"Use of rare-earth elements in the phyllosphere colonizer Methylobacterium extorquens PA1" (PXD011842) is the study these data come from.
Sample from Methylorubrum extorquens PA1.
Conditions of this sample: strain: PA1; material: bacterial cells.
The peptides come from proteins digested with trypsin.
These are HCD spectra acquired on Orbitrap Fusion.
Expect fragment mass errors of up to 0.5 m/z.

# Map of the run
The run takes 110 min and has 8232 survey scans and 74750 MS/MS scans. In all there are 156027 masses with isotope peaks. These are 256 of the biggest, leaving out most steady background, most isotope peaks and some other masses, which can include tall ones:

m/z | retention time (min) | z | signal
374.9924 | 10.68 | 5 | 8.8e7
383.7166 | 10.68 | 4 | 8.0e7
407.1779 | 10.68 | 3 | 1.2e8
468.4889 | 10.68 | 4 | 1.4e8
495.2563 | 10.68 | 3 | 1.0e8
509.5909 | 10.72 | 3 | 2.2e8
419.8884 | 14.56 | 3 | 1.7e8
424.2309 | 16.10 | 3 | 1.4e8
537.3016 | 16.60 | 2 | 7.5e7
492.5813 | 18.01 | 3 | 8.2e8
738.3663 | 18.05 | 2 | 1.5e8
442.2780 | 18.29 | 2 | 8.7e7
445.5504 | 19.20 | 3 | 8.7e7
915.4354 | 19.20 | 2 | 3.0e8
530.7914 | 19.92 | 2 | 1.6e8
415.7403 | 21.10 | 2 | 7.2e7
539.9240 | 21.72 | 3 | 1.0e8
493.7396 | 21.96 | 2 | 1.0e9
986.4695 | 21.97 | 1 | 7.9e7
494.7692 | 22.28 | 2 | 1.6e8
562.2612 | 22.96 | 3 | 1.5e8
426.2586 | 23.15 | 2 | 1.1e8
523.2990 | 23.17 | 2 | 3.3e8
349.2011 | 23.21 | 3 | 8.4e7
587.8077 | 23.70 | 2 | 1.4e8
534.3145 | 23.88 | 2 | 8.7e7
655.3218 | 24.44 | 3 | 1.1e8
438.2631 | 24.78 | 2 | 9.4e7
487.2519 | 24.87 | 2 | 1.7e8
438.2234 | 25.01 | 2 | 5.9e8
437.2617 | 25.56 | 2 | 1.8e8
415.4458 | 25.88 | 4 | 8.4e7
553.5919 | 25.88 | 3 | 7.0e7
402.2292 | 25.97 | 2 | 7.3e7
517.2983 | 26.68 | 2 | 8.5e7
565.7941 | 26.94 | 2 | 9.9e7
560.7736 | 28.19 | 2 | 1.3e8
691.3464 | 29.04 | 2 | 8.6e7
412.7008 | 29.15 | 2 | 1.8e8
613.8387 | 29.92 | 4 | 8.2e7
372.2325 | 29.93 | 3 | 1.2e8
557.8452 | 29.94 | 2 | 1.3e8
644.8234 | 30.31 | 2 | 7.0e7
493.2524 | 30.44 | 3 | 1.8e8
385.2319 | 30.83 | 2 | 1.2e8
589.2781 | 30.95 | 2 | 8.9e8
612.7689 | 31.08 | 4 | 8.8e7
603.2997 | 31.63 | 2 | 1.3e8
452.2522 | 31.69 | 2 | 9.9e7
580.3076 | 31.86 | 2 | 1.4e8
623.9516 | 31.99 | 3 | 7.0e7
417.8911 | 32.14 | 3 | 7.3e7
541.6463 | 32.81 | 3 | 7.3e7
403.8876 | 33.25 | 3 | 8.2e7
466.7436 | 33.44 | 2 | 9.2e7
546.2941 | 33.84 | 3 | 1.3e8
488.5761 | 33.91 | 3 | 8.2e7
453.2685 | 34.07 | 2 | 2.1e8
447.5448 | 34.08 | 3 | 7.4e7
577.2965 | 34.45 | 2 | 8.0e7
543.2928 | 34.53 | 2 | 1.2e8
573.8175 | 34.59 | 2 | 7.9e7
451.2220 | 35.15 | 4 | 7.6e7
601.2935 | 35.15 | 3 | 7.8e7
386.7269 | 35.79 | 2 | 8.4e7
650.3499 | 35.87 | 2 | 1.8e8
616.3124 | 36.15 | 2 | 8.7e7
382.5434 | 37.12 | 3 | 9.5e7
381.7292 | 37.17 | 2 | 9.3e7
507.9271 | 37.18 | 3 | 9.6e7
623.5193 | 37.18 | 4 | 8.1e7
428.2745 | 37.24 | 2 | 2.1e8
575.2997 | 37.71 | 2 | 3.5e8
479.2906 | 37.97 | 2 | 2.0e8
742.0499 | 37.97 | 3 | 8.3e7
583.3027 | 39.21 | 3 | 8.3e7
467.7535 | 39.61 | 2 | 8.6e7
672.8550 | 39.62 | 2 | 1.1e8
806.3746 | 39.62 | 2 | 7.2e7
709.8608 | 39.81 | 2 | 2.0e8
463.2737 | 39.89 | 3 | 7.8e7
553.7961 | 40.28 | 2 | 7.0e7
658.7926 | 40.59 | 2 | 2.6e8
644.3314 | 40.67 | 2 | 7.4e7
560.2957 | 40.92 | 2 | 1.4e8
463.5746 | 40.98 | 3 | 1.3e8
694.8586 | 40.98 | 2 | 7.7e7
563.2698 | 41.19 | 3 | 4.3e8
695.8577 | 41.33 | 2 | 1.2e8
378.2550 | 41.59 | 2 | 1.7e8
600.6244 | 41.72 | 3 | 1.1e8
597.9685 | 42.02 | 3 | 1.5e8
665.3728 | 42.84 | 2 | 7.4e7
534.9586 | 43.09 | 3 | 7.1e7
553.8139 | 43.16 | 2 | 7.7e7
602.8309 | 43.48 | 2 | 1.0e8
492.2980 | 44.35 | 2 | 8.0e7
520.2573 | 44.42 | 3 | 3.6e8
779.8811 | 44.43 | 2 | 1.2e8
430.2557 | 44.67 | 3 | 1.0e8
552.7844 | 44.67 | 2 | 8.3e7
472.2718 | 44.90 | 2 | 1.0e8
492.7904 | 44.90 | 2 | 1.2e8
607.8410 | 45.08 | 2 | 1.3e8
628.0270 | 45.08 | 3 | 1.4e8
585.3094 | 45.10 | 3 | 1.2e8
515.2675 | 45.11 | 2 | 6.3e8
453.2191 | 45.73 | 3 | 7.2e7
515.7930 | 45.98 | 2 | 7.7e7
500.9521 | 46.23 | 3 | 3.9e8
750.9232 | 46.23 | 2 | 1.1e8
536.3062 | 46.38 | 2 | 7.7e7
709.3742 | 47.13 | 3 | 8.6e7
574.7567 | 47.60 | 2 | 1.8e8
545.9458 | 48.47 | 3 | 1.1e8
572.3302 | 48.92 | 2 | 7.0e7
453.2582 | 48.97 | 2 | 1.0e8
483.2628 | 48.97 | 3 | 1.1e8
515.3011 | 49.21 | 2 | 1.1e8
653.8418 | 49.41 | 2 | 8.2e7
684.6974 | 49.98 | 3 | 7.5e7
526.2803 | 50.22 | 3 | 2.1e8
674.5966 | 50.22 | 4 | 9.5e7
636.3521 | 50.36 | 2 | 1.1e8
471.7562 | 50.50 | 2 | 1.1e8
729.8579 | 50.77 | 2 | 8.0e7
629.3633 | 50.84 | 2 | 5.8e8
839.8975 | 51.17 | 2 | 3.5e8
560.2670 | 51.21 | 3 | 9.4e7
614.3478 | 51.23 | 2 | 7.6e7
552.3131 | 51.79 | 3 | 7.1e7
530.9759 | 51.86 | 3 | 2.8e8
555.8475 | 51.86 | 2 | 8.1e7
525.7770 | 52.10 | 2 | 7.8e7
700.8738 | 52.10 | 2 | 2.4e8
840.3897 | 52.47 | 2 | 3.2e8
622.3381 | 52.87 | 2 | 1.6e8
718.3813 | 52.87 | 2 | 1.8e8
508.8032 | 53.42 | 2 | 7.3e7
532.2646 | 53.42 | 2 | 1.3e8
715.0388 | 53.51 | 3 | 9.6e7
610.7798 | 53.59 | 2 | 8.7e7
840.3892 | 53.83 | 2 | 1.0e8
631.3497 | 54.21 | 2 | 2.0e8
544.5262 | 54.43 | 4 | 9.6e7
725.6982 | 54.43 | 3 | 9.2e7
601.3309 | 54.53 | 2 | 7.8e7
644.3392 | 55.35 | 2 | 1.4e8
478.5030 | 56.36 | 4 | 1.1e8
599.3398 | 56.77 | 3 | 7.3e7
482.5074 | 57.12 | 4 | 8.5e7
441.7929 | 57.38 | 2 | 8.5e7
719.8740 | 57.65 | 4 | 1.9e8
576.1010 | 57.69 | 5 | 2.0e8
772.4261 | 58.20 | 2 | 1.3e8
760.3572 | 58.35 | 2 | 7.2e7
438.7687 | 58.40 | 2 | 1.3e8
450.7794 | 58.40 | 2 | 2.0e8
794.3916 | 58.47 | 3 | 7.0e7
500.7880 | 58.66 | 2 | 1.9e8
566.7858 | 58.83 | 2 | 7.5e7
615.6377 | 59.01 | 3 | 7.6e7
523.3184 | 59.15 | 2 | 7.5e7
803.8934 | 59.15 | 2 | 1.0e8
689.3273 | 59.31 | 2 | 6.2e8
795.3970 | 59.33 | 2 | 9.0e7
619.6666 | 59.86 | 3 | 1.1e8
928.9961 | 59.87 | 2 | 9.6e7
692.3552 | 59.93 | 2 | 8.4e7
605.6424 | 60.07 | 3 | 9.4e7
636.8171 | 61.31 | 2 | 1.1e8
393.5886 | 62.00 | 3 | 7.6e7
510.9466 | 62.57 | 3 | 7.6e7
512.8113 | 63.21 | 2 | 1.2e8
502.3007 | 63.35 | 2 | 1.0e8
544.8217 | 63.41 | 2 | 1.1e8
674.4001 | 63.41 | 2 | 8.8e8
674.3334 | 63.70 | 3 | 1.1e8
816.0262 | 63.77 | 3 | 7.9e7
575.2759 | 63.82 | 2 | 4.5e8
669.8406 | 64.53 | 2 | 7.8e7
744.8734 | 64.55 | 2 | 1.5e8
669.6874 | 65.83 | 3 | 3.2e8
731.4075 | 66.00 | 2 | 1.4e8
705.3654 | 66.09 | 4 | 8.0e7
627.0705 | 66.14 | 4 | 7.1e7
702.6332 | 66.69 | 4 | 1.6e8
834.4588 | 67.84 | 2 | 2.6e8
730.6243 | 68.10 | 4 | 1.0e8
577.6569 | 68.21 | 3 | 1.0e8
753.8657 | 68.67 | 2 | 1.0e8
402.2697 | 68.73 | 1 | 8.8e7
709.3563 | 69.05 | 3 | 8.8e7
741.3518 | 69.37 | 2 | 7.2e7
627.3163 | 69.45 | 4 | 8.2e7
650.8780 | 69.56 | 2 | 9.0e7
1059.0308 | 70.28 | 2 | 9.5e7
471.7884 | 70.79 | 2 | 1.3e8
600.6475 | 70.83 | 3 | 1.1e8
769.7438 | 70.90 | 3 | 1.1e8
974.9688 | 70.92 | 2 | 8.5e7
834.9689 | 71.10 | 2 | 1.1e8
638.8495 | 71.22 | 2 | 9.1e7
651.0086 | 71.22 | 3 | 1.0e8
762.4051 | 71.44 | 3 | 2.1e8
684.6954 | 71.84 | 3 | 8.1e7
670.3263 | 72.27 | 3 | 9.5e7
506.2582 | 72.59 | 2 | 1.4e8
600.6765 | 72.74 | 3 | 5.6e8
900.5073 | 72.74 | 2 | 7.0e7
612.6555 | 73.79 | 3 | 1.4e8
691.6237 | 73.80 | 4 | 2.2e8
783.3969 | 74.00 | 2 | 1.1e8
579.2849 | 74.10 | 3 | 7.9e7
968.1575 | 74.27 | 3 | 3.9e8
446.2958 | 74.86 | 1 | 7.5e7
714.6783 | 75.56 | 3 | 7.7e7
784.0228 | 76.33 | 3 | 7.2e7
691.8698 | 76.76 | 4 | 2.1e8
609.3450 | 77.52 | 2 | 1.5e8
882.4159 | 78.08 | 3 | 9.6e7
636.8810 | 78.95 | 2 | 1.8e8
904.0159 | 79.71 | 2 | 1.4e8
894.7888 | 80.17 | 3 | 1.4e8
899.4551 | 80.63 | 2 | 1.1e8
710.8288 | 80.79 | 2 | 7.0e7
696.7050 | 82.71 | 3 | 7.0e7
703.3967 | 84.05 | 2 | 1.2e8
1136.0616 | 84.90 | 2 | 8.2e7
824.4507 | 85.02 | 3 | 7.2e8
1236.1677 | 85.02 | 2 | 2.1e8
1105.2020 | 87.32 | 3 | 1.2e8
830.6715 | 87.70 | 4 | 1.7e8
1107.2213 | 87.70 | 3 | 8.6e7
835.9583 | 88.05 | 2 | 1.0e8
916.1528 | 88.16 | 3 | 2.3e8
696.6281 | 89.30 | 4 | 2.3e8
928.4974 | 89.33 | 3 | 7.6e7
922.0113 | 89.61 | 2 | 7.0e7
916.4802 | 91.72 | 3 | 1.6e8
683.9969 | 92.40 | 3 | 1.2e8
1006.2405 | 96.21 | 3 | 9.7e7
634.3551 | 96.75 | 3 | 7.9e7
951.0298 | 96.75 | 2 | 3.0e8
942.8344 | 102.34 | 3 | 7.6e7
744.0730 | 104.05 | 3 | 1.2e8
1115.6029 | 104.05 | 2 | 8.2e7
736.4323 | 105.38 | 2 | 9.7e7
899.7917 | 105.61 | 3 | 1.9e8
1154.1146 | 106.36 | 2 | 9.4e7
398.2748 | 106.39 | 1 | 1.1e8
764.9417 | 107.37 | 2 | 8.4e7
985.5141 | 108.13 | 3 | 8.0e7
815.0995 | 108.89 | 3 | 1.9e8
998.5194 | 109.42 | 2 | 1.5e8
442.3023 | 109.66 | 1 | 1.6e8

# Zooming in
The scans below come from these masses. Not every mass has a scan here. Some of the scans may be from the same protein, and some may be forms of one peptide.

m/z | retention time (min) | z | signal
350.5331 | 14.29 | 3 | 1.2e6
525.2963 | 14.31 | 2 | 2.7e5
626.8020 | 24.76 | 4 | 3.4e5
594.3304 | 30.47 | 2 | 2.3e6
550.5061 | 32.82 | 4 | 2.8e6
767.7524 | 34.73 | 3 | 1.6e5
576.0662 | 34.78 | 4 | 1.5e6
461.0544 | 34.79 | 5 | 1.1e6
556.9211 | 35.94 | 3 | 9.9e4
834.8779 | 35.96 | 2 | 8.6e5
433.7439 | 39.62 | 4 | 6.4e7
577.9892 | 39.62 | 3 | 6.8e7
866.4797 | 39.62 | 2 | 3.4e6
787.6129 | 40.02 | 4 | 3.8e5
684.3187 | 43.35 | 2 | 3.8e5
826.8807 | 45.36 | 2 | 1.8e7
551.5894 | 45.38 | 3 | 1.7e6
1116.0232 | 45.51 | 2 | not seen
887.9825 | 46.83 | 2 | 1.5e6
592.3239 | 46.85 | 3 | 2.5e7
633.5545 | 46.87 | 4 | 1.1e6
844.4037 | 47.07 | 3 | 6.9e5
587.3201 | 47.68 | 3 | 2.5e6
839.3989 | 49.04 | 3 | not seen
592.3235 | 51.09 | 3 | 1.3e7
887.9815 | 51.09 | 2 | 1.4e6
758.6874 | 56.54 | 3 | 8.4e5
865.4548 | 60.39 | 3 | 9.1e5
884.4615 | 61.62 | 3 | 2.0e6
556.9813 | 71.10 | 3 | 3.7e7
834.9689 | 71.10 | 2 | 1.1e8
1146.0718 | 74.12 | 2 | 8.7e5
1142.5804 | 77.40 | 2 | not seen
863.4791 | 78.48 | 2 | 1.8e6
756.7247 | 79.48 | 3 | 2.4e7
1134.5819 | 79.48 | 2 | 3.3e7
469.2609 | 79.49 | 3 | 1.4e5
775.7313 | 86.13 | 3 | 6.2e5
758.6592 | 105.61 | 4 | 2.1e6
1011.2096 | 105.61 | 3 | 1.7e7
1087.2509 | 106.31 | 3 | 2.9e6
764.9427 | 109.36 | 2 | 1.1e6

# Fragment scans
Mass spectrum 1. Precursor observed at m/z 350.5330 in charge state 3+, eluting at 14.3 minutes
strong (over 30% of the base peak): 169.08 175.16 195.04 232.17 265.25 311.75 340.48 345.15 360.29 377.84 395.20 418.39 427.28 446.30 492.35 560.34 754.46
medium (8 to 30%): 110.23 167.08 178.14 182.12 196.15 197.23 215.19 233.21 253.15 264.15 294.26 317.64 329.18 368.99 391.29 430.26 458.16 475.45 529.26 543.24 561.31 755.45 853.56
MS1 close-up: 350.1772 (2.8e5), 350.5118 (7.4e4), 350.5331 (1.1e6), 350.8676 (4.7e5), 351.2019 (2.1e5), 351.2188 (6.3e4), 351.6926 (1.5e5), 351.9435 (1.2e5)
Best candidate: VPVGHNTLGR (confidence 0.99)
From: ATP synthase subunit beta (atpD, A0A1S1P256, Methylorubrum extorquens)
What each peak is: 175.16 = y1; 232.17 = y2; 345.15 = y3; 446.30 = y4; 560.34 = y5; 754.46 = y7; 377.84 = y7^2; 853.56 = y8; 427.28 = y8^2; 317.64 = y9^3; 197.23 = b2; 215.19 = y2-NH3; 169.08 = a2; 110.23 = H immonium; 561.31 = y5+i; 755.45 = y7+i

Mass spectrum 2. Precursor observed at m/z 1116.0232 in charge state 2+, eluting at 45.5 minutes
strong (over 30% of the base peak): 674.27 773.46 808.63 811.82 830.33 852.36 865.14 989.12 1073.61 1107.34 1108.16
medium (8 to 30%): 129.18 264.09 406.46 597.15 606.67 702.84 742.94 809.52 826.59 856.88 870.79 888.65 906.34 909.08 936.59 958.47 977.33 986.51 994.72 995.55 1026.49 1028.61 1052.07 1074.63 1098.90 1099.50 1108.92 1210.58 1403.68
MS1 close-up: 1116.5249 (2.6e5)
Best candidate: EGNDLYHEMIESNVNKNPK (confidence 0.60); alternatively something unlisted (confidence 0.40)
From: ATP synthase subunit beta (atpD, A0A1S1P256, Methylorubrum extorquens), if the peptide is right
What each peak is: 852.36 = y14^2; 958.47 = b8; 994.72 = b17^2; 129.18 = y1-H2O; 674.27 = b6-H2O; 1107.34 = precursor-H2O^2

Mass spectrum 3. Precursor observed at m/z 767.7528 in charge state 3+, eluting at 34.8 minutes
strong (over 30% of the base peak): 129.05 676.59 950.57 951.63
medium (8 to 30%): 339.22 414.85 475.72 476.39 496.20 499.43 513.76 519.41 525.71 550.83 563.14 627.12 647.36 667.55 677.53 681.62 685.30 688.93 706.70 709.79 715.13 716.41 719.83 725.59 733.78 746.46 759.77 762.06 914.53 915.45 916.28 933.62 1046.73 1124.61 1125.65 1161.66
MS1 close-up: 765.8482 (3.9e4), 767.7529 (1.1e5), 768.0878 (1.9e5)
Best candidate: GQEVRDTGAPIKVPVGHNTLGR (confidence 0.60); alternatively something unlisted (confidence 0.40)
From: ATP synthase subunit beta (atpD, A0A1S1P256, Methylorubrum extorquens), if the peptide is right
What each peak is: 950.57 = y9; 475.72 = y9^2; 685.30 = b6; 914.53 = b9; 1124.61 = b11; 563.14 = b11^2; 627.12 = b12^2; 676.59 = b13^2; 933.62 = y9-NH3; 667.55 = b13-H2O^2 or b6-H2O; 762.06 = precursor-H2O^3; 915.45 = b9+i; 951.63 = y9+i

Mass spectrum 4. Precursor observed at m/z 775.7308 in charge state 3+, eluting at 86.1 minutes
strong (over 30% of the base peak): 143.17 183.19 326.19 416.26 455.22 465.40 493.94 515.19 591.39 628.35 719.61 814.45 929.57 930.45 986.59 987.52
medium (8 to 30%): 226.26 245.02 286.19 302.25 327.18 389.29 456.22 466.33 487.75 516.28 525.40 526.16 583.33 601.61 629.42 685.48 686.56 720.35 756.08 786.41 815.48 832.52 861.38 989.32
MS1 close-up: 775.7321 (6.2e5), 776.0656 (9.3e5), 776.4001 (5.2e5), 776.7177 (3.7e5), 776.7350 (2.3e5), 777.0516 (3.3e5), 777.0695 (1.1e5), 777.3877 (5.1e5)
Best candidate: (cam)-IMNVIGEPIDEAGPIQSDTLR (confidence 0.75); alternatively something unlisted (confidence 0.25)
From: ATP synthase subunit beta (atpD, A0A1S1P256, Methylorubrum extorquens), if the peptide is right
What each peak is: 389.29 = y3; 591.39 = y5; 719.61 = y6; 832.52 = y7; 929.57 = y8; 465.40 = y8^2; 986.59 = y9; 493.94 = y9^2; 302.25 = b2; 416.26 = b3; 515.19 = b4; 628.35 = b5; 685.48 = b6; 814.45 = b7; 143.17 = a1; 516.28 = b4+i; 629.42 = b5+i; 930.45 = y8+i; 987.52 = y9+i

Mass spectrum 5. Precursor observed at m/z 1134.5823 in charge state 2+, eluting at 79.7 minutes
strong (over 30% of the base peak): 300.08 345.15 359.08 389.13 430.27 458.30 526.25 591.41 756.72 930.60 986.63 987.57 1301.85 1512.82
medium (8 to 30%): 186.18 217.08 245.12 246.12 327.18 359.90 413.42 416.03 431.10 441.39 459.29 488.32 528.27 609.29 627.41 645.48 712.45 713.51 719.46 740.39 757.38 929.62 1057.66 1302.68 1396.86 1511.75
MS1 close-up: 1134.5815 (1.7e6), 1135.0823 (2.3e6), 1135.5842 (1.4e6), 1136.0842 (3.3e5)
Best candidate: IMNVIGEPIDEAGPIQSDTLR (confidence 0.99)
From: ATP synthase subunit beta (atpD, A0A1S1P256, Methylorubrum extorquens)
What each peak is: 591.41 = y5; 719.46 = y6; 929.62 = y8; 986.63 = y9; 1057.66 = y10; 1301.85 = y12; 1511.75 = y14; 756.72 = y14^2; 245.12 = b2; 359.08 = b3; 458.30 = b4; 757.38 = b7; 1396.86 = y13-H2O; 441.39 = b4-NH3; 740.39 = b7-NH3; 217.08 = a2; 430.27 = a4; 359.90 = b3+i; 459.29 = b4+i; 1302.68 = y12+i

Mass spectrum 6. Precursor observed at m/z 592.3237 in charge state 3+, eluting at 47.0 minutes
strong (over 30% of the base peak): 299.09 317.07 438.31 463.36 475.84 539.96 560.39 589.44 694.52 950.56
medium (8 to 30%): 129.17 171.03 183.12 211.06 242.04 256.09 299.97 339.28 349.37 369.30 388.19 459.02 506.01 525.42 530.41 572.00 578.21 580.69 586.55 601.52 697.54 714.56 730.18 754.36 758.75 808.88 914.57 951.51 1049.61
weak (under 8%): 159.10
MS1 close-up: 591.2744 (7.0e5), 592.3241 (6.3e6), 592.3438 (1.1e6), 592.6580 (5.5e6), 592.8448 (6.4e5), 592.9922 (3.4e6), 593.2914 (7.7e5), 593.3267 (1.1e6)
Best candidate: (carb)-DTGAPIKVPVGHNTLGR (confidence 0.90)
From: ATP synthase subunit beta (atpD, A0A1S1P256, Methylorubrum extorquens)
What each peak is: 560.39 = y5; 697.54 = y6; 349.37 = y6^2; 754.36 = y7; 950.56 = y9; 475.84 = y9^2; 1049.61 = y10; 525.42 = y10^2; 589.44 = y11^2; 694.52 = y13^2; 463.36 = y13^3; 730.18 = y14^2; 758.75 = y15^2; 506.01 = y15^3; 808.88 = y16^2; 159.10 = b1; 317.07 = b3; 388.19 = b4; 539.96 = b11^2; 242.04 = b2-H2O; 299.09 = b3-H2O; 586.55 = precursor-H2O^3; 951.51 = y9+i

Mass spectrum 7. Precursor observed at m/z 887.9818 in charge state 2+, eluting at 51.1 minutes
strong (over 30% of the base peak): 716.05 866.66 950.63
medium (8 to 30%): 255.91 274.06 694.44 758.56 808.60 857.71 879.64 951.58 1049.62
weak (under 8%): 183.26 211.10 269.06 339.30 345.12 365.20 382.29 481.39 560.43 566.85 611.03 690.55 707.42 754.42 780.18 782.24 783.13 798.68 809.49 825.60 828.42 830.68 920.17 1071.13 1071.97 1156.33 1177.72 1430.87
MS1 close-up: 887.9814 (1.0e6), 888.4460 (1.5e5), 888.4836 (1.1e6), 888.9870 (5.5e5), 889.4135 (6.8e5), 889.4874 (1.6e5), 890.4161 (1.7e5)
Same neutral mass as scan 6, at another charge, but 4 min later. A modification may sit on another residue here, which would move the fragments between the two sites. The peaks in common include that scan's y5, y7, y9 and y10.
Best candidate: DTGAPIK(carb)VPVGHNTLGR (confidence 0.65); alternatively something unlisted (confidence 0.35)
From: ATP synthase subunit beta (atpD, A0A1S1P256, Methylorubrum extorquens), if the peptide is right
What each peak is: 560.43 = y5; 754.42 = y7; 950.63 = y9; 1049.62 = y10; 611.03 = y11^2; 780.18 = y15^2; 830.68 = y16^2; 274.06 = b3; 825.60 = b8; 255.91 = b3-H2O; 808.60 = b8-NH3; 716.05 = y13^2 or b14^2; 809.49 = b8-NH3+i; 951.58 = y9+i

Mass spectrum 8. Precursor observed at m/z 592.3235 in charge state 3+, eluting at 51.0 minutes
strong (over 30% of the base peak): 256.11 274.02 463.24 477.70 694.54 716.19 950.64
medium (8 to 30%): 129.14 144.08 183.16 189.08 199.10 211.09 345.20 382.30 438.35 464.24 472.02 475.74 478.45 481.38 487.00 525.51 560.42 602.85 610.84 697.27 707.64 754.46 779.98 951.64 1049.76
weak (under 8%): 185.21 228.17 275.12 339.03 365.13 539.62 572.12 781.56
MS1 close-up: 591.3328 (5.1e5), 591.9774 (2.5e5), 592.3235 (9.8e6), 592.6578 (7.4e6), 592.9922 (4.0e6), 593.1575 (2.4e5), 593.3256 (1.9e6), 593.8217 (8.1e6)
The same precursor as scan 6, but 4 min later. A modification may sit on another residue here, which would move the fragments between the two sites. Shared peaks include scan 6's b11^2, y5, y6, y7, y9, y9^2, y10 and y10^2.
Best candidate: DTGAPIK(carb)VPVGHNTLGR (confidence 0.90)
From: ATP synthase subunit beta (atpD, A0A1S1P256, Methylorubrum extorquens)
What each peak is: 560.42 = y5; 697.27 = y6; 754.46 = y7; 950.64 = y9; 475.74 = y9^2; 1049.76 = y10; 525.51 = y10^2; 610.84 = y11^2; 779.98 = y15^2; 274.02 = b3; 539.62 = b11^2; 199.10 = b2-H2O; 256.11 = b3-H2O; 189.08 = a2; 345.20 = y3 or b4; 477.70 = y13^3 or b14^3; 716.19 = y13^2 or b14^2; 951.64 = y9+i

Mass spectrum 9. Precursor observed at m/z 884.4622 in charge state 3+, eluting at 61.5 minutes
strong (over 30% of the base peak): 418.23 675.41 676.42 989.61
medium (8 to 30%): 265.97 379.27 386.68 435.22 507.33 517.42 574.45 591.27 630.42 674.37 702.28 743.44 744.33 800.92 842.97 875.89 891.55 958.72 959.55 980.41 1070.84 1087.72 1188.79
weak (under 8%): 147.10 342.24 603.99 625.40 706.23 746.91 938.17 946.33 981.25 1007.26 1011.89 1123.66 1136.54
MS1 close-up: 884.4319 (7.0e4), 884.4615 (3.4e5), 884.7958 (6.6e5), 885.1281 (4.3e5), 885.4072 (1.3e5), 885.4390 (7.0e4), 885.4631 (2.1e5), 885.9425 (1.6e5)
Best candidate: (cam)-AIHQPAPPYTDQSTESQILVTGIK (confidence 0.70); alternatively something unlisted (confidence 0.30)
From: ATP synthase subunit beta (atpD, A0A1S1P256, Methylorubrum extorquens), if the peptide is right
What each peak is: 147.10 = y1; 418.23 = y4; 517.42 = y5; 630.42 = y6; 743.44 = y7; 958.72 = y9; 1087.72 = y10; 1188.79 = y11; 702.28 = y13^2; 379.27 = b3; 507.33 = b4; 675.41 = b6; 386.68 = b7^2; 435.22 = b8^2; 1011.89 = b18^2; 676.42 = b6+i

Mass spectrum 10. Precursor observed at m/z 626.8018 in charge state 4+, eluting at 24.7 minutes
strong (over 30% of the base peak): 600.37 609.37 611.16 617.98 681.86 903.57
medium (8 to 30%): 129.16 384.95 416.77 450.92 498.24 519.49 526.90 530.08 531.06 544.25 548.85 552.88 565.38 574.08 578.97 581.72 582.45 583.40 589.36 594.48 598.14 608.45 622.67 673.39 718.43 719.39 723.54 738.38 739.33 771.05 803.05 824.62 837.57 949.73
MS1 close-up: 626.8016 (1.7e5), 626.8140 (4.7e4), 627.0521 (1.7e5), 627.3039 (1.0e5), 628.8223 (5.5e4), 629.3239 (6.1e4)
Best candidate: TREGNDLYHEM(ox)IESNVNKNPK (confidence 0.99)
From: ATP synthase subunit beta (atpD, A0A1S1P256, Methylorubrum extorquens)
What each peak is: 600.37 = y5; 450.92 = y8^2; 519.49 = y13^3; 608.45 = b10^2; 681.86 = b11^2; 738.38 = b12^2; 803.05 = b13^2; 903.57 = b15^2; 129.16 = y1-H2O; 837.57 = b14-H2O^2; 622.67 = precursor-H2O^4

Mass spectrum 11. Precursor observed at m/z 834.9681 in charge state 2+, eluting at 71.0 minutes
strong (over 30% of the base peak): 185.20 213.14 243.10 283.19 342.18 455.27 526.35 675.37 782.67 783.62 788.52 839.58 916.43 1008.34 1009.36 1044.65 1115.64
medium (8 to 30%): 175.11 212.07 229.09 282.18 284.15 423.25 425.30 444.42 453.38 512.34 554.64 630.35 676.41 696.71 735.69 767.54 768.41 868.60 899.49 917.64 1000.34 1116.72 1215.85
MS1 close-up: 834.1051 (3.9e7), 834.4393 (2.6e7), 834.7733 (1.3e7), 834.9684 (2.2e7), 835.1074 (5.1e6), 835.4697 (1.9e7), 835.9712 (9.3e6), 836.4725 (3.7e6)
Best candidate: LVLEVAQQLGENTVR (confidence 0.98)
From: ATP synthase subunit beta (atpD, A0A1S1P256, Methylorubrum extorquens)
What each peak is: 175.11 = y1; 675.37 = y6; 788.52 = y7; 916.43 = y8; 1044.65 = y9; 1115.64 = y10; 213.14 = b2; 455.27 = b4; 554.64 = b5; 899.49 = y8-NH3; 185.20 = a2; 526.35 = a5; 676.41 = y6+i; 1116.72 = y10+i

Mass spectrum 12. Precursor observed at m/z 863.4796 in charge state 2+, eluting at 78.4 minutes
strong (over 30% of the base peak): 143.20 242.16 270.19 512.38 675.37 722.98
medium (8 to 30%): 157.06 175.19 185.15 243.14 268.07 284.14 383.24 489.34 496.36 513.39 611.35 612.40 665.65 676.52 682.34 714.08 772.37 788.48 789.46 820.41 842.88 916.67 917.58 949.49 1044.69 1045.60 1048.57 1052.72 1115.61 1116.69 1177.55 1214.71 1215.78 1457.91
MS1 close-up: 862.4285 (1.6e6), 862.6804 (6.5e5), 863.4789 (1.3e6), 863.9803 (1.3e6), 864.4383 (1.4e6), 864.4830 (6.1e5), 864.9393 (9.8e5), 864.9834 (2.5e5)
Compared with scan 11, the neutral mass is about 57.02 Da heavier. Recurring here: that scan's y1, y6, y7, y8, y9 and y10. Shifted by that mass: that scan's b2 to 270.19, b4 to 512.38, b5 to 611.35.
Best candidate: (cam)-LVLEVAQQLGENTVR (confidence 0.70); alternatively something unlisted (confidence 0.30)
From: ATP synthase subunit beta (atpD, A0A1S1P256, Methylorubrum extorquens), if the peptide is right
What each peak is: 175.19 = y1; 489.34 = y4; 675.37 = y6; 788.48 = y7; 916.67 = y8; 1044.69 = y9; 1115.61 = y10; 1214.71 = y11; 270.19 = b2; 383.24 = b3; 512.38 = b4; 611.35 = b5; 682.34 = b6; 157.06 = y1-H2O; 143.20 = a1; 242.16 = a2; 513.39 = b4+i; 676.52 = y6+i; 789.46 = y7+i; 917.58 = y8+i; 1045.60 = y9+i

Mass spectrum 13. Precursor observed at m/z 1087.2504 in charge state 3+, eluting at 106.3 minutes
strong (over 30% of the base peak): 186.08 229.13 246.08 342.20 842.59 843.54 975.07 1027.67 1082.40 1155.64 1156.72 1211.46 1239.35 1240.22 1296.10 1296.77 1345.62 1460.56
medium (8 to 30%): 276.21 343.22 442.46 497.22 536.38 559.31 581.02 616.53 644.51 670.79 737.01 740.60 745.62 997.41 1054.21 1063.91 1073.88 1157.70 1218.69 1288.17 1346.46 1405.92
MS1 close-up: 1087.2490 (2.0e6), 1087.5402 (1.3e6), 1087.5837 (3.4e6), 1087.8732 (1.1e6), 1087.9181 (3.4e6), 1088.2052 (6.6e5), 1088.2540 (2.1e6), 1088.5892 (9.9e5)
Best candidate: (carb)-GKITQVIGPVVDVQFDDHLPEILNALETR (confidence 0.20); alternatively GK(carb)ITQVIGPVVDVQFDDHLPEILNALETR (confidence 0.15); alternatively something unlisted (confidence 0.65)
The doubt is over which residue is modified.
From: ATP synthase subunit beta (atpD, A0A1S1P256, Methylorubrum extorquens), if the peptide is right
What each peak is under the best match: 276.21 = y2; 1155.64 = y10; 1405.92 = y12; 670.79 = y17^3; 1239.35 = y22^2; 1296.10 = y23^2; 1345.62 = y24^2; 229.13 = b2; 342.20 = b3; 1054.21 = y28^3 or y18-H2O^2

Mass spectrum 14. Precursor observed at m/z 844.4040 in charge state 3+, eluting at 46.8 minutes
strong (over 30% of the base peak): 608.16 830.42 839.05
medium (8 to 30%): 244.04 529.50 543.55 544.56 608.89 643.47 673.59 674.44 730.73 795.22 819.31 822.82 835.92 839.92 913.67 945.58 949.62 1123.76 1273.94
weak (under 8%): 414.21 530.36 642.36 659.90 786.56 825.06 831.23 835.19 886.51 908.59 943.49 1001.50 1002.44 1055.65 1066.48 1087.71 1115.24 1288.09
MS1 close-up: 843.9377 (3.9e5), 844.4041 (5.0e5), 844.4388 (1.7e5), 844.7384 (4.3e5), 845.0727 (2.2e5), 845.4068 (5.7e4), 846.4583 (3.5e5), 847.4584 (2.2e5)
Best candidate: TREGNDLYHEMIESNVNK(carb)NPK (confidence 0.85); alternatively something unlisted (confidence 0.15)
From: ATP synthase subunit beta (atpD, A0A1S1P256, Methylorubrum extorquens)
What each peak is: 529.50 = y4; 643.47 = y5; 673.59 = b6; 786.56 = b7; 949.62 = b8; 608.16 = b10^2; 730.73 = b12^2; 795.22 = b13^2; 1002.44 = b17^2; 1087.71 = b18^2; 1055.65 = y9-NH3; 886.51 = b15-H2O^2

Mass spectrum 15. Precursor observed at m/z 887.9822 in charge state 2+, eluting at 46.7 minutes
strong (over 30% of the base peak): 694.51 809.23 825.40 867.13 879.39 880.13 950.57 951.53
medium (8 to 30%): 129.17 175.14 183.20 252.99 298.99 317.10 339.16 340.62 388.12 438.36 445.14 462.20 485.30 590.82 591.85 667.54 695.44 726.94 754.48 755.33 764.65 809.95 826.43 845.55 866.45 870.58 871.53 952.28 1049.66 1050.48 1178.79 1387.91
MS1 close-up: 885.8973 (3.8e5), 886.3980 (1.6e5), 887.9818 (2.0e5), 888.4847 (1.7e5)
Same neutral mass as scan 6, at another charge and at about the same time. Shared peaks include scan 6's b3, b4, y7, y9, y10, y13^2 and y16^2.
Best candidate: (carb)-DTGAPIKVPVGHNTLGR (confidence 0.75); alternatively something unlisted (confidence 0.25)
From: ATP synthase subunit beta (atpD, A0A1S1P256, Methylorubrum extorquens), if the peptide is right
What each peak is: 175.14 = y1; 754.48 = y7; 950.57 = y9; 1049.66 = y10; 1387.91 = y13; 694.51 = y13^2; 809.23 = y16^2; 317.10 = b3; 388.12 = b4; 485.30 = b5; 825.40 = b8; 298.99 = b3-H2O; 879.39 = precursor-H2O^2; 826.43 = b8+i

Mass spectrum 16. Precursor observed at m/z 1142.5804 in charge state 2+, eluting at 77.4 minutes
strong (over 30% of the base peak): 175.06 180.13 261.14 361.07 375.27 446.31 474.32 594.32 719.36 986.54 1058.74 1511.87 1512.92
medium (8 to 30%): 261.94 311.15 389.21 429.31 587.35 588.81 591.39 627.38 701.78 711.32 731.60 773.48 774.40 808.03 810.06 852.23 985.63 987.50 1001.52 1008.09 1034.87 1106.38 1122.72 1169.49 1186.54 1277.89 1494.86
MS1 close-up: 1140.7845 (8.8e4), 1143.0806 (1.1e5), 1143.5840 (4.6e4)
Compared with scan 5, the neutral mass is about 16.00 Da heavier. Shared peaks include that scan's y5, y6, y9 and y14. Moved by the same mass: that scan's b2 to 261.14, b3 to 375.27, b4 to 474.32, b7 to 773.48.
Best candidate: IM(ox)NVIGEPIDEAGPIQSDTLR (confidence 0.99)
From: ATP synthase subunit beta (atpD, A0A1S1P256, Methylorubrum extorquens)
What each peak is: 175.06 = y1; 389.21 = y3; 591.39 = y5; 719.36 = y6; 986.54 = y9; 1186.54 = y11; 1511.87 = y14; 261.14 = b2; 375.27 = b3; 474.32 = b4; 587.35 = b5; 773.48 = b7; 1494.86 = y14-NH3; 627.38 = b6-NH3; 446.31 = a4; 987.50 = y9+i

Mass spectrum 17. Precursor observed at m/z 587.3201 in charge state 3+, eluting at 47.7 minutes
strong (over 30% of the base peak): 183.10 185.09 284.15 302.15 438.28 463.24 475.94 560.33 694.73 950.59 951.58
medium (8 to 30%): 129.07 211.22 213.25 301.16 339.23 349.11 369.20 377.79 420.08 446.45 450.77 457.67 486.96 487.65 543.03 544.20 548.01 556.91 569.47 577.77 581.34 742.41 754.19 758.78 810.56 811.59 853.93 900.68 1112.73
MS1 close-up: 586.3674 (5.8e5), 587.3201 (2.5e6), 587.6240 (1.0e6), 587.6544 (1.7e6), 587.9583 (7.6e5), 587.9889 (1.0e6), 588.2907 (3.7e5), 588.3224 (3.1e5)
Compared with scan 8, the neutral mass is about 15.01 Da lighter. The peaks in common include that scan's y5, y9 and y9^2.
Best candidate: (fo)-DTGAPIKVPVGHNTLGR (confidence 0.80); alternatively something unlisted (confidence 0.20)
From: ATP synthase subunit beta (atpD, A0A1S1P256, Methylorubrum extorquens), if the peptide is right
What each peak is: 446.45 = y4; 560.33 = y5; 377.79 = y7^2; 950.59 = y9; 475.94 = y9^2; 694.73 = y13^2; 463.24 = y13^3; 486.96 = y14^3; 758.78 = y15^2; 302.15 = b3; 810.56 = b8; 284.15 = b3-H2O; 951.58 = y9+i

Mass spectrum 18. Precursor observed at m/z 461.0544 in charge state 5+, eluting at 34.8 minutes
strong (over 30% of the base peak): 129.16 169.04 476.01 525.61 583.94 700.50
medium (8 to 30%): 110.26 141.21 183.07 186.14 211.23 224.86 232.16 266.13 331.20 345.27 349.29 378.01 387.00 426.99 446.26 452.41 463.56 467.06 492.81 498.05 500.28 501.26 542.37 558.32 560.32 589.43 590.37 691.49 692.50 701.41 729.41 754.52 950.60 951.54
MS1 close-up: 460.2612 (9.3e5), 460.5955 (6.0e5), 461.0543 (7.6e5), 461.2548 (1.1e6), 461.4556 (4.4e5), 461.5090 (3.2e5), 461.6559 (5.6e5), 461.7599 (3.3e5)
Against scan 1, this peptide measures about 1251.66 Da heavier. Shared peaks include scan 1's y2, y3, y4, y5, y7 and y7^2.
Best candidate: GQEVRDTGAPIKVPVGHNTLGR (confidence 0.99)
From: ATP synthase subunit beta (atpD, A0A1S1P256, Methylorubrum extorquens)
What each peak is: 232.16 = y2; 345.27 = y3; 446.26 = y4; 560.32 = y5; 349.29 = y6^2; 754.52 = y7; 378.01 = y7^2; 950.60 = y9; 476.01 = y9^2; 525.61 = y10^2; 589.43 = y11^2; 463.56 = y13^3; 186.14 = b2; 169.04 = b2-NH3; 542.37 = y5-H2O or a5; 110.26 = H immonium

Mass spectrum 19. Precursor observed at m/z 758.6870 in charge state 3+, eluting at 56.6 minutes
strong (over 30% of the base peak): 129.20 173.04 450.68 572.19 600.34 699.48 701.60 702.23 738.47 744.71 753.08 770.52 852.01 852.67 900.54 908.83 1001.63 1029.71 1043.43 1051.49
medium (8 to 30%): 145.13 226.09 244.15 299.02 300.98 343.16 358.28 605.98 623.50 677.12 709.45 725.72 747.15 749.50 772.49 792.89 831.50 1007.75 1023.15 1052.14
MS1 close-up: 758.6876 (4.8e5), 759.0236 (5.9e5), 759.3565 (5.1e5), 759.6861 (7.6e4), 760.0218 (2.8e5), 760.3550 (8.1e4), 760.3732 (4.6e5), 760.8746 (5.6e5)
Best candidate: (carb)-EGNDLYHEMIESNVNKNPK (confidence 0.90)
From: ATP synthase subunit beta (atpD, A0A1S1P256, Methylorubrum extorquens)
What each peak is: 244.15 = y2; 358.28 = y3; 600.34 = y5; 300.98 = y5^2; 699.48 = y6; 900.54 = y8; 1029.71 = y9; 702.23 = y12^2; 770.52 = y13^2; 852.01 = y14^2; 908.83 = y15^2; 605.98 = y15^3; 1023.15 = y17^2; 1051.49 = y18^2; 173.04 = b1; 1001.63 = b8; 623.50 = b10^2; 129.20 = y1-H2O; 226.09 = y2-H2O; 145.13 = a1; 572.19 = b5 or y10^2; 753.08 = precursor-H2O^3

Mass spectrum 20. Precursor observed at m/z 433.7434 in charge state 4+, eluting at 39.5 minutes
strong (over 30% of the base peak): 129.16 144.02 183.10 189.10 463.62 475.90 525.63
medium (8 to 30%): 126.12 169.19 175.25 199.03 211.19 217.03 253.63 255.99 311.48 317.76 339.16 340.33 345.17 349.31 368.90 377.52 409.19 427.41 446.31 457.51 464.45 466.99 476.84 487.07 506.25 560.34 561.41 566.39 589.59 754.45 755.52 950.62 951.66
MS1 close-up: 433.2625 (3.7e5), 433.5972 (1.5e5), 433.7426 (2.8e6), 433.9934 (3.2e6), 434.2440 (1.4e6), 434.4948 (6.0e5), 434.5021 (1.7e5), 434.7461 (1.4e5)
Against scan 8, the neutral mass is about 43.00 Da lighter. The peaks in common include that scan's y5, y7, y9, y9^2 and y10^2. Shifted by that mass, divided by the ion's charge: scan 8's y11^2 to 589.59.
Best candidate: DTGAPIKVPVGHNTLGR (confidence 0.99)
From: ATP synthase subunit beta (atpD, A0A1S1P256, Methylorubrum extorquens)
What each peak is: 175.25 = y1; 446.31 = y4; 560.34 = y5; 349.31 = y6^2; 754.45 = y7; 427.41 = y8^2; 950.62 = y9; 475.90 = y9^2; 317.76 = y9^3; 525.63 = y10^2; 589.59 = y11^2; 487.07 = y14^3; 506.25 = y15^3; 217.03 = b2; 466.99 = y9-H2O^2; 199.03 = b2-H2O; 189.10 = a2; 345.17 = y3 or b4; 463.62 = y13^3 or b14^3; 561.41 = y5+i; 951.66 = y9+i

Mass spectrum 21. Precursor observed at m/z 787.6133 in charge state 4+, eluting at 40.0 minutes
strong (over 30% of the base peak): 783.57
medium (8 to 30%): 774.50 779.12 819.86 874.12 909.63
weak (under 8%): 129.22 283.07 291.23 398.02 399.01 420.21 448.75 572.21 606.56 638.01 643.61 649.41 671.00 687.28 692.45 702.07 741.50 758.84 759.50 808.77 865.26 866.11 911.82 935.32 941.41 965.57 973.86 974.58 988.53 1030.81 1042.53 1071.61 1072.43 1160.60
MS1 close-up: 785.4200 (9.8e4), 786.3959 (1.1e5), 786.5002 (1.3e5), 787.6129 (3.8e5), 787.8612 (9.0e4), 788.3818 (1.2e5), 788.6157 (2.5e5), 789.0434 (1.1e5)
Best candidate: EGNDLYHEMIESNVNKNPKENGGSAEGSK (confidence 0.99)
From: ATP synthase subunit beta (atpD, A0A1S1P256, Methylorubrum extorquens)
What each peak is: 291.23 = y3; 420.21 = y4; 935.32 = y10; 1160.60 = y12; 638.01 = y13^2; 702.07 = y14^2; 758.84 = y15^2; 283.07 = b3-H2O; 941.41 = b8-NH3; 819.86 = y23^3 or b21^3; 783.57 = precursor-H2O^4

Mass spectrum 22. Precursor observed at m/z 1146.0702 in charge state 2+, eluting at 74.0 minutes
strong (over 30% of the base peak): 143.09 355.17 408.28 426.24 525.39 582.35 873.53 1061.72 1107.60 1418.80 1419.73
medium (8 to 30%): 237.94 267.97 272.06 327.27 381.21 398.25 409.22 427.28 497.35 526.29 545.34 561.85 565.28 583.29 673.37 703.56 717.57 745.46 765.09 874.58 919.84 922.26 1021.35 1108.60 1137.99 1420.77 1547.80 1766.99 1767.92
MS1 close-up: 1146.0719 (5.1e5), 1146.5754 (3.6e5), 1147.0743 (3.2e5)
Best candidate: (cam)-IPSAVGYQPTLSTDMGALQER (confidence 0.75); alternatively something unlisted (confidence 0.25)
From: ATP synthase subunit beta (atpD, A0A1S1P256, Methylorubrum extorquens), if the peptide is right
What each peak is: 545.34 = y4; 673.37 = y6; 1107.60 = y10; 1418.80 = y13; 1766.99 = y16; 355.17 = b3; 426.24 = b4; 525.39 = b5; 582.35 = b6; 745.46 = b7; 873.53 = b8; 765.09 = y14-H2O^2; 408.28 = b4-H2O; 143.09 = a1; 327.27 = a3; 398.25 = a4; 497.35 = a5; 717.57 = a7; 409.22 = b4-H2O+i; 427.28 = b4+i; 526.29 = b5+i; 874.58 = b8+i; 1108.60 = y10+i

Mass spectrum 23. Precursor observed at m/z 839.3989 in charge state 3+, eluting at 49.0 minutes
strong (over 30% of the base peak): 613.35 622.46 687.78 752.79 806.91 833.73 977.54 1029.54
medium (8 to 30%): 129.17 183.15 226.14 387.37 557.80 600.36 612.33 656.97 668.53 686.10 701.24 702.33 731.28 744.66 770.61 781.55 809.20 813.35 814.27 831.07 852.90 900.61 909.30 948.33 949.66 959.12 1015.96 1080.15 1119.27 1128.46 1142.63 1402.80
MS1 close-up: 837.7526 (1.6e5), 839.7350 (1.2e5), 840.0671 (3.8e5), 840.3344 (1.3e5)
Against scan 10, this peptide measures about 12.00 Da heavier. Shared peaks include scan 10's y5. Shifted by that mass, divided by the ion's charge: that scan's b11^2 to 687.78, b13^2 to 809.20, b15^2 to 909.30.
Best candidate: (fo)-TREGNDLYHEMIESNVNKNPK (confidence 0.65); alternatively something unlisted (confidence 0.35)
From: ATP synthase subunit beta (atpD, A0A1S1P256, Methylorubrum extorquens), if the peptide is right
What each peak is: 600.36 = y5; 813.35 = y7; 1029.54 = y9; 1142.63 = y10; 1402.80 = y12; 702.33 = y12^2; 770.61 = y13^2; 701.24 = b6; 814.27 = b7; 977.54 = b8; 557.80 = b9^2; 622.46 = b10^2; 687.78 = b11^2; 809.20 = b13^2; 909.30 = b15^2; 959.12 = b16^2; 1015.96 = b17^2; 1080.15 = b18^2; 129.17 = y1-H2O; 226.14 = y2-H2O; 613.35 = b10-H2O^2; 744.66 = b12^2 or y19^3; 900.61 = y8 or b15-H2O^2; 1128.46 = b19-H2O^2 or b19-NH3^2; 833.73 = precursor-H2O^3

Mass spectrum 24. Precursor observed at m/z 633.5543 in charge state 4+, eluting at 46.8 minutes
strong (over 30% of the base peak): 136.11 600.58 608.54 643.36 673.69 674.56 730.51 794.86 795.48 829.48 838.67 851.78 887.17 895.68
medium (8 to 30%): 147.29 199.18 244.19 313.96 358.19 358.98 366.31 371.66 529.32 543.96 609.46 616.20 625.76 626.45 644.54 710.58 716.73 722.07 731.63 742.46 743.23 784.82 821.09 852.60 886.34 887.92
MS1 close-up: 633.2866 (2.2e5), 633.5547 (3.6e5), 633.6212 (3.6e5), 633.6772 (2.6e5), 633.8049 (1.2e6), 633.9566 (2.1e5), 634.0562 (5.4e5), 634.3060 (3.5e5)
The same neutral mass as scan 14, in a different charge state and at about the same time. Recurring here: scan 14's b10^2, b12^2, b13^2, y4 and y5.
Best candidate: TREGNDLYHEMIESNVNK(carb)NPK (confidence 0.90)
From: ATP synthase subunit beta (atpD, A0A1S1P256, Methylorubrum extorquens)
What each peak is: 244.19 = y2; 358.19 = y3; 529.32 = y4; 643.36 = y5; 742.46 = y6; 371.66 = y6^2; 543.96 = b9^2; 608.54 = b10^2; 673.69 = b11^2; 730.51 = b12^2; 794.86 = b13^2; 838.67 = b14^2; 895.68 = b15^2; 829.48 = b14-H2O^2; 136.11 = Y immonium; 644.54 = y5+i

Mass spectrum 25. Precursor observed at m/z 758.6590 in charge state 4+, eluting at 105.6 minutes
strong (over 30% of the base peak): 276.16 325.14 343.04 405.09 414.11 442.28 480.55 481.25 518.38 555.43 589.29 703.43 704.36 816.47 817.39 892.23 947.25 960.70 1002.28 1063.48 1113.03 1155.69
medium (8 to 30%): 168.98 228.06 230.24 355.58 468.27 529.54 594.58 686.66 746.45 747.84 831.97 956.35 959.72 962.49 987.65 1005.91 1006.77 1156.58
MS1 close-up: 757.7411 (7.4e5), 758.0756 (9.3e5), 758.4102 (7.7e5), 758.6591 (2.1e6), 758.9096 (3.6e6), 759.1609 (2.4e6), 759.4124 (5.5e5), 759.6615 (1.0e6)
Best candidate: ITQVIGPVVDVQFDDHLPEILNALETR (confidence 0.99)
From: ATP synthase subunit beta (atpD, A0A1S1P256, Methylorubrum extorquens)
What each peak is: 276.16 = y2; 405.09 = y3; 518.38 = y4; 589.29 = y5; 703.43 = y6; 816.47 = y7; 1155.69 = y10; 892.23 = y15^2; 956.35 = y16^2; 1005.91 = y17^2; 1063.48 = y18^2; 1113.03 = y19^2; 442.28 = b4; 555.43 = b5; 987.65 = b18^2; 704.36 = y6+i; 1156.58 = y10+i

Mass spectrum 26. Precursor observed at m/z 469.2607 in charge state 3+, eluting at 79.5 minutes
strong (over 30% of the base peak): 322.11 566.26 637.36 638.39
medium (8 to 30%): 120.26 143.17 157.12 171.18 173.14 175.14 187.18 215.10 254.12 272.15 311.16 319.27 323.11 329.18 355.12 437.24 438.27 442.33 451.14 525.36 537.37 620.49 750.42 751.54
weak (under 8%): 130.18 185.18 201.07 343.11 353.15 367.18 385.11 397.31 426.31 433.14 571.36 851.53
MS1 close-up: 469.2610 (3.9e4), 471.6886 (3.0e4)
Best candidate: VALTGLTIAEDFR (confidence 0.98)
From: ATP synthase subunit beta (atpD, A0A1S1P256, Methylorubrum extorquens)
What each peak is: 175.14 = y1; 322.11 = y2; 437.24 = y3; 566.26 = y4; 637.36 = y5; 319.27 = y5^2; 750.42 = y6; 851.53 = y7; 426.31 = y7^2; 171.18 = b2; 442.33 = b5; 329.18 = b7^2; 157.12 = y1-H2O; 537.37 = b6-H2O; 143.17 = a2; 120.26 = F immonium; 638.39 = y5+i

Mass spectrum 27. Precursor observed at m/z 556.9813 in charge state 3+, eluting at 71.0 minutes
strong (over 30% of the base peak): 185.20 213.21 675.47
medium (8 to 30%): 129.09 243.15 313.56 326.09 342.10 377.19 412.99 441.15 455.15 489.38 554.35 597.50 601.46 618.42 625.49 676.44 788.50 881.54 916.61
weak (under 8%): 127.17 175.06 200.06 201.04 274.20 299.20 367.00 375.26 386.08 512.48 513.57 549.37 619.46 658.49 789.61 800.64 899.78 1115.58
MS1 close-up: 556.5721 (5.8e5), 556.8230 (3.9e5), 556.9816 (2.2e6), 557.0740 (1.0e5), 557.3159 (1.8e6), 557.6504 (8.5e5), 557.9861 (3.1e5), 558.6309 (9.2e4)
Same neutral mass as scan 11, at another charge and at about the same time. Recurring here: scan 11's b2, b5, y1, y6, y7, y8 and y10.
Best candidate: LVLEVAQQLGENTVR (confidence 0.99)
From: ATP synthase subunit beta (atpD, A0A1S1P256, Methylorubrum extorquens)
What each peak is: 175.06 = y1; 274.20 = y2; 375.26 = y3; 489.38 = y4; 618.42 = y5; 675.47 = y6; 788.50 = y7; 916.61 = y8; 1115.58 = y10; 213.21 = b2; 554.35 = b5; 625.49 = b6; 313.56 = b6^2; 377.19 = b7^2; 881.54 = b8; 441.15 = b8^2; 601.46 = y5-NH3; 549.37 = y10-H2O^2; 185.20 = a2; 597.50 = a6; 676.44 = y6+i; 789.61 = y7+i

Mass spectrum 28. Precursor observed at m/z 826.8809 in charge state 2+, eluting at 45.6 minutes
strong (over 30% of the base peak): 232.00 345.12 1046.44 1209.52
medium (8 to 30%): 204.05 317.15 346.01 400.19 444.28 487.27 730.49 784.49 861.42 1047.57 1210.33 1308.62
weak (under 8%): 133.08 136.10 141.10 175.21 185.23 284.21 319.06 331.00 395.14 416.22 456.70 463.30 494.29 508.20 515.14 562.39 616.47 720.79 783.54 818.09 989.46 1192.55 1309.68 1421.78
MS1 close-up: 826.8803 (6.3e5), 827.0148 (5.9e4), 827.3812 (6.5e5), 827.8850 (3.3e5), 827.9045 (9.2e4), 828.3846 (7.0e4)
Best candidate: C(cam)ALVYGQMNESPGAR (confidence 0.99)
From: ATP synthase subunit beta (atpD, A0A1S1P256, Methylorubrum extorquens)
What each peak is: 175.21 = y1; 400.19 = y4; 487.27 = y5; 616.47 = y6; 730.49 = y7; 861.42 = y8; 989.46 = y9; 1046.44 = y10; 1209.52 = y11; 1308.62 = y12; 1421.78 = y13; 232.00 = b2; 345.12 = b3; 444.28 = b4; 1192.55 = y11-NH3; 133.08 = a1; 204.05 = a2; 317.15 = a3; 416.22 = a4; 818.09 = precursor-H2O^2; 136.10 = Y immonium; 1047.57 = y10+i; 1210.33 = y11+i; 1309.68 = y12+i

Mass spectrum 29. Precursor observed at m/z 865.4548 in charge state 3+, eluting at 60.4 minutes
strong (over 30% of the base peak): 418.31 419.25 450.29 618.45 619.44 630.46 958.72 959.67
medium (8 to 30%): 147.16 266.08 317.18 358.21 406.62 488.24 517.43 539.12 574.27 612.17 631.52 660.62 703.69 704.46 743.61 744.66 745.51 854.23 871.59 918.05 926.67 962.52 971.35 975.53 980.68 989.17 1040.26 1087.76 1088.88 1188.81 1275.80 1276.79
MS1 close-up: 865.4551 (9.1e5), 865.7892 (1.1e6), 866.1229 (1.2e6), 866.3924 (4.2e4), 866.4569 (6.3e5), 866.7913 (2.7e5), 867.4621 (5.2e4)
Best candidate: AIHQPAPPYTDQSTESQILVTGIK (confidence 0.99)
From: ATP synthase subunit beta (atpD, A0A1S1P256, Methylorubrum extorquens)
What each peak is: 147.16 = y1; 317.18 = y3; 418.31 = y4; 517.43 = y5; 630.46 = y6; 743.61 = y7; 871.59 = y8; 958.72 = y9; 1087.76 = y10; 1188.81 = y11; 1275.80 = y12; 989.17 = y18^2; 450.29 = b4; 618.45 = b6; 358.21 = b7^2; 975.53 = b9; 488.24 = b9^2; 539.12 = b10^2; 660.62 = b12^2; 926.67 = b17^2; 619.44 = b6+i; 631.52 = y6+i; 959.67 = y9+i; 1088.88 = y10+i; 1276.79 = y12+i

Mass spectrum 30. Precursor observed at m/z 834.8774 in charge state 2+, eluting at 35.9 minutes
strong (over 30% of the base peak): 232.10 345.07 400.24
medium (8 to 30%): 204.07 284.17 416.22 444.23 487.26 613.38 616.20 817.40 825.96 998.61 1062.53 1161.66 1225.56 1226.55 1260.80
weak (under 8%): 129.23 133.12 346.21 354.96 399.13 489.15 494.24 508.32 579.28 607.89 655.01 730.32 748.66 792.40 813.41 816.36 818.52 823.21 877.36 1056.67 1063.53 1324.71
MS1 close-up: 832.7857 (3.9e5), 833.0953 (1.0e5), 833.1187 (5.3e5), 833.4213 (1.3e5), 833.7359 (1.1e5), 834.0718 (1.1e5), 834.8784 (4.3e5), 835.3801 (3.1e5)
Compared with scan 28, the neutral mass is about 15.99 Da heavier. Recurring here: that scan's b2, b3, b4, y4, y5, y6 and y7. Moved by the same mass: that scan's y8 to 877.36, y10 to 1062.53, y11 to 1225.56, y12 to 1324.71.
Best candidate: C(cam)ALVYGQM(ox)NESPGAR (confidence 0.99)
From: ATP synthase subunit beta (atpD, A0A1S1P256, Methylorubrum extorquens)
What each peak is: 400.24 = y4; 487.26 = y5; 616.20 = y6; 730.32 = y7; 877.36 = y8; 1062.53 = y10; 1225.56 = y11; 613.38 = y11^2; 1324.71 = y12; 232.10 = b2; 345.07 = b3; 444.23 = b4; 792.40 = b7; 494.24 = y9-H2O^2; 133.12 = a1; 204.07 = a2; 416.22 = a4; 579.28 = a5; 825.96 = precursor-H2O^2; 1063.53 = y10+i; 1226.55 = y11+i

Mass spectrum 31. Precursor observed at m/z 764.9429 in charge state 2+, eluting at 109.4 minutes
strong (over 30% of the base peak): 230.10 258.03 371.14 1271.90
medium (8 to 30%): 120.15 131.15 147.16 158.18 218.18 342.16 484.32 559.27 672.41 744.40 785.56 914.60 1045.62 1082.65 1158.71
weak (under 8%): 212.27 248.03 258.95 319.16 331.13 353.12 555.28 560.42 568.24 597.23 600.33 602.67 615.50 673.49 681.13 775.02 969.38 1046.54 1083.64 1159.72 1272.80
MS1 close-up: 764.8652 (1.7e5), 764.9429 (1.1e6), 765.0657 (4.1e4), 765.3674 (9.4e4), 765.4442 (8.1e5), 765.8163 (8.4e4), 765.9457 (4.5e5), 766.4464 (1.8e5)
Best candidate: (cam)-TVLIMELINNIAK (confidence 0.70); alternatively something unlisted (confidence 0.30)
From: ATP synthase subunit beta (atpD, A0A1S1P256, Methylorubrum extorquens), if the peptide is right
What each peak is: 147.16 = y1; 218.18 = y2; 331.13 = y3; 559.27 = y5; 672.41 = y6; 785.56 = y7; 914.60 = y8; 1045.62 = y9; 1158.71 = y10; 1271.90 = y11; 258.03 = b2; 371.14 = b3; 484.32 = b4; 615.50 = b5; 744.40 = b6; 353.12 = b3-H2O; 597.23 = b5-H2O; 131.15 = a1; 230.10 = a2; 673.49 = y6+i; 1046.54 = y9+i; 1159.72 = y10+i; 1272.80 = y11+i

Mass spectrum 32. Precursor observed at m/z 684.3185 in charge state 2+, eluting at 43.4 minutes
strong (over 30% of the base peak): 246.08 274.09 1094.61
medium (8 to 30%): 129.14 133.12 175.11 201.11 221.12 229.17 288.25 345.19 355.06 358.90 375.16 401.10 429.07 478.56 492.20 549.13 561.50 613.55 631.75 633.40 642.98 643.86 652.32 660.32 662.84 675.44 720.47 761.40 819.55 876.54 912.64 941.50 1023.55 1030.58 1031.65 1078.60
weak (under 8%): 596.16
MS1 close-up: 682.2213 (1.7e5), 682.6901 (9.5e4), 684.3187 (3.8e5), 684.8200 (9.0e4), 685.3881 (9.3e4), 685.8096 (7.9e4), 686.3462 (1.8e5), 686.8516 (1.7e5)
Best candidate: C(cam)IAM(ox)DTSEGLVR (confidence 0.99)
From: ATP synthase subunit beta (atpD, A0A1S1P256, Methylorubrum extorquens)
What each peak is: 175.11 = y1; 660.32 = y6; 761.40 = y7; 876.54 = y8; 1023.55 = y9; 1094.61 = y10; 345.19 = b3; 492.20 = b4; 596.16 = y11-NH3^2; 133.12 = a1; 246.08 = a2; 274.09 = b2 or y2; 675.44 = precursor-H2O^2

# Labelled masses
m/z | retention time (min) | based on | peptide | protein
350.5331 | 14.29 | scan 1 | VPVGHNTLGR | atpD
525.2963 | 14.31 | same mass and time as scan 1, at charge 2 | VPVGHNTLGR | atpD
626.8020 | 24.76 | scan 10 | TREGNDLYHEM(ox)IESNVNKNPK | atpD
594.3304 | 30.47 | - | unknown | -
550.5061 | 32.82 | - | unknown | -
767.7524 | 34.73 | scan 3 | GQEVRDTGAPIKVPVGHNTLGR (uncertain) | atpD, if the peptide is right
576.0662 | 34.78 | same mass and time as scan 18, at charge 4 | GQEVRDTGAPIKVPVGHNTLGR | atpD
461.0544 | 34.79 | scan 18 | GQEVRDTGAPIKVPVGHNTLGR | atpD
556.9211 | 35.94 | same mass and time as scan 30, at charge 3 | C(cam)ALVYGQM(ox)NESPGAR | atpD
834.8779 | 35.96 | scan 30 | C(cam)ALVYGQM(ox)NESPGAR | atpD
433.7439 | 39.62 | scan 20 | DTGAPIKVPVGHNTLGR | atpD
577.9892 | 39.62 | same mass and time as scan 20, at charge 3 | DTGAPIKVPVGHNTLGR | atpD
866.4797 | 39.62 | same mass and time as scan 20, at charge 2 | DTGAPIKVPVGHNTLGR | atpD
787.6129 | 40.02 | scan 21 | EGNDLYHEMIESNVNKNPKENGGSAEGSK | atpD
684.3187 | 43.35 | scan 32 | C(cam)IAM(ox)DTSEGLVR | atpD
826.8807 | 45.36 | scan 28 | C(cam)ALVYGQMNESPGAR | atpD
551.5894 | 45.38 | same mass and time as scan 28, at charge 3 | C(cam)ALVYGQMNESPGAR | atpD
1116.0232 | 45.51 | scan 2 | EGNDLYHEMIESNVNKNPK (uncertain) | atpD, if the peptide is right
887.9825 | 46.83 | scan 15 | (carb)-DTGAPIKVPVGHNTLGR (uncertain) | atpD, if the peptide is right
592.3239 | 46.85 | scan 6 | (carb)-DTGAPIKVPVGHNTLGR | atpD
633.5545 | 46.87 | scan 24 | TREGNDLYHEMIESNVNK(carb)NPK | atpD
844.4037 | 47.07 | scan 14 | TREGNDLYHEMIESNVNK(carb)NPK | atpD
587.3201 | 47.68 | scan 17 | (fo)-DTGAPIKVPVGHNTLGR (uncertain) | atpD, if the peptide is right
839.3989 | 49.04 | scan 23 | (fo)-TREGNDLYHEMIESNVNKNPK (uncertain) | atpD, if the peptide is right
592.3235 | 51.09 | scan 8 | DTGAPIK(carb)VPVGHNTLGR | atpD
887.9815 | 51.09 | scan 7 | DTGAPIK(carb)VPVGHNTLGR (uncertain) | atpD, if the peptide is right
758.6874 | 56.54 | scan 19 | (carb)-EGNDLYHEMIESNVNKNPK | atpD
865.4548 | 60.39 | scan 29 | AIHQPAPPYTDQSTESQILVTGIK | atpD
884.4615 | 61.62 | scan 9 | (cam)-AIHQPAPPYTDQSTESQILVTGIK (uncertain) | atpD, if the peptide is right
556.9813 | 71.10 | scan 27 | LVLEVAQQLGENTVR | atpD
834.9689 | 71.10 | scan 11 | LVLEVAQQLGENTVR | atpD
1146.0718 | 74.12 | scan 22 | (cam)-IPSAVGYQPTLSTDMGALQER (uncertain) | atpD, if the peptide is right
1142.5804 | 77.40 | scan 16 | IM(ox)NVIGEPIDEAGPIQSDTLR | atpD
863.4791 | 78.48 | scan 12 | (cam)-LVLEVAQQLGENTVR (uncertain) | atpD, if the peptide is right
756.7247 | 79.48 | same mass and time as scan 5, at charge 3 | IMNVIGEPIDEAGPIQSDTLR | atpD
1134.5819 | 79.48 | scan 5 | IMNVIGEPIDEAGPIQSDTLR | atpD
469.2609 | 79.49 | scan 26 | VALTGLTIAEDFR | atpD
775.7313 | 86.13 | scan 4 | (cam)-IMNVIGEPIDEAGPIQSDTLR (uncertain) | atpD, if the peptide is right
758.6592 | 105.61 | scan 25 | ITQVIGPVVDVQFDDHLPEILNALETR | atpD
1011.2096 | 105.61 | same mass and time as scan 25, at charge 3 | ITQVIGPVVDVQFDDHLPEILNALETR | atpD
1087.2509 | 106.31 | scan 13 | (carb)-GKITQVIGPVVDVQFDDHLPEILNALETR (only a guess) | atpD, if the peptide is right
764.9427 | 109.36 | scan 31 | (cam)-TVLIMELINNIAK (uncertain) | atpD, if the peptide is right

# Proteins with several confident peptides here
- Scans 1, 5, 6, 8, 10, 11, 14, 16, 18, 19, 20, 21, 24, 25, 26, 27, 28, 29, 30 and 32: 13 peptides of ATP synthase subunit beta (atpD, A0A1S1P256, Methylorubrum extorquens). These scans cover residues 17-43, 49-142, 194-239 and 242-254 of its 485 residues. Scans 2, 3, 4, 7, 9, 12, 13, 15, 17, 22, 23 and 31 may belong here too.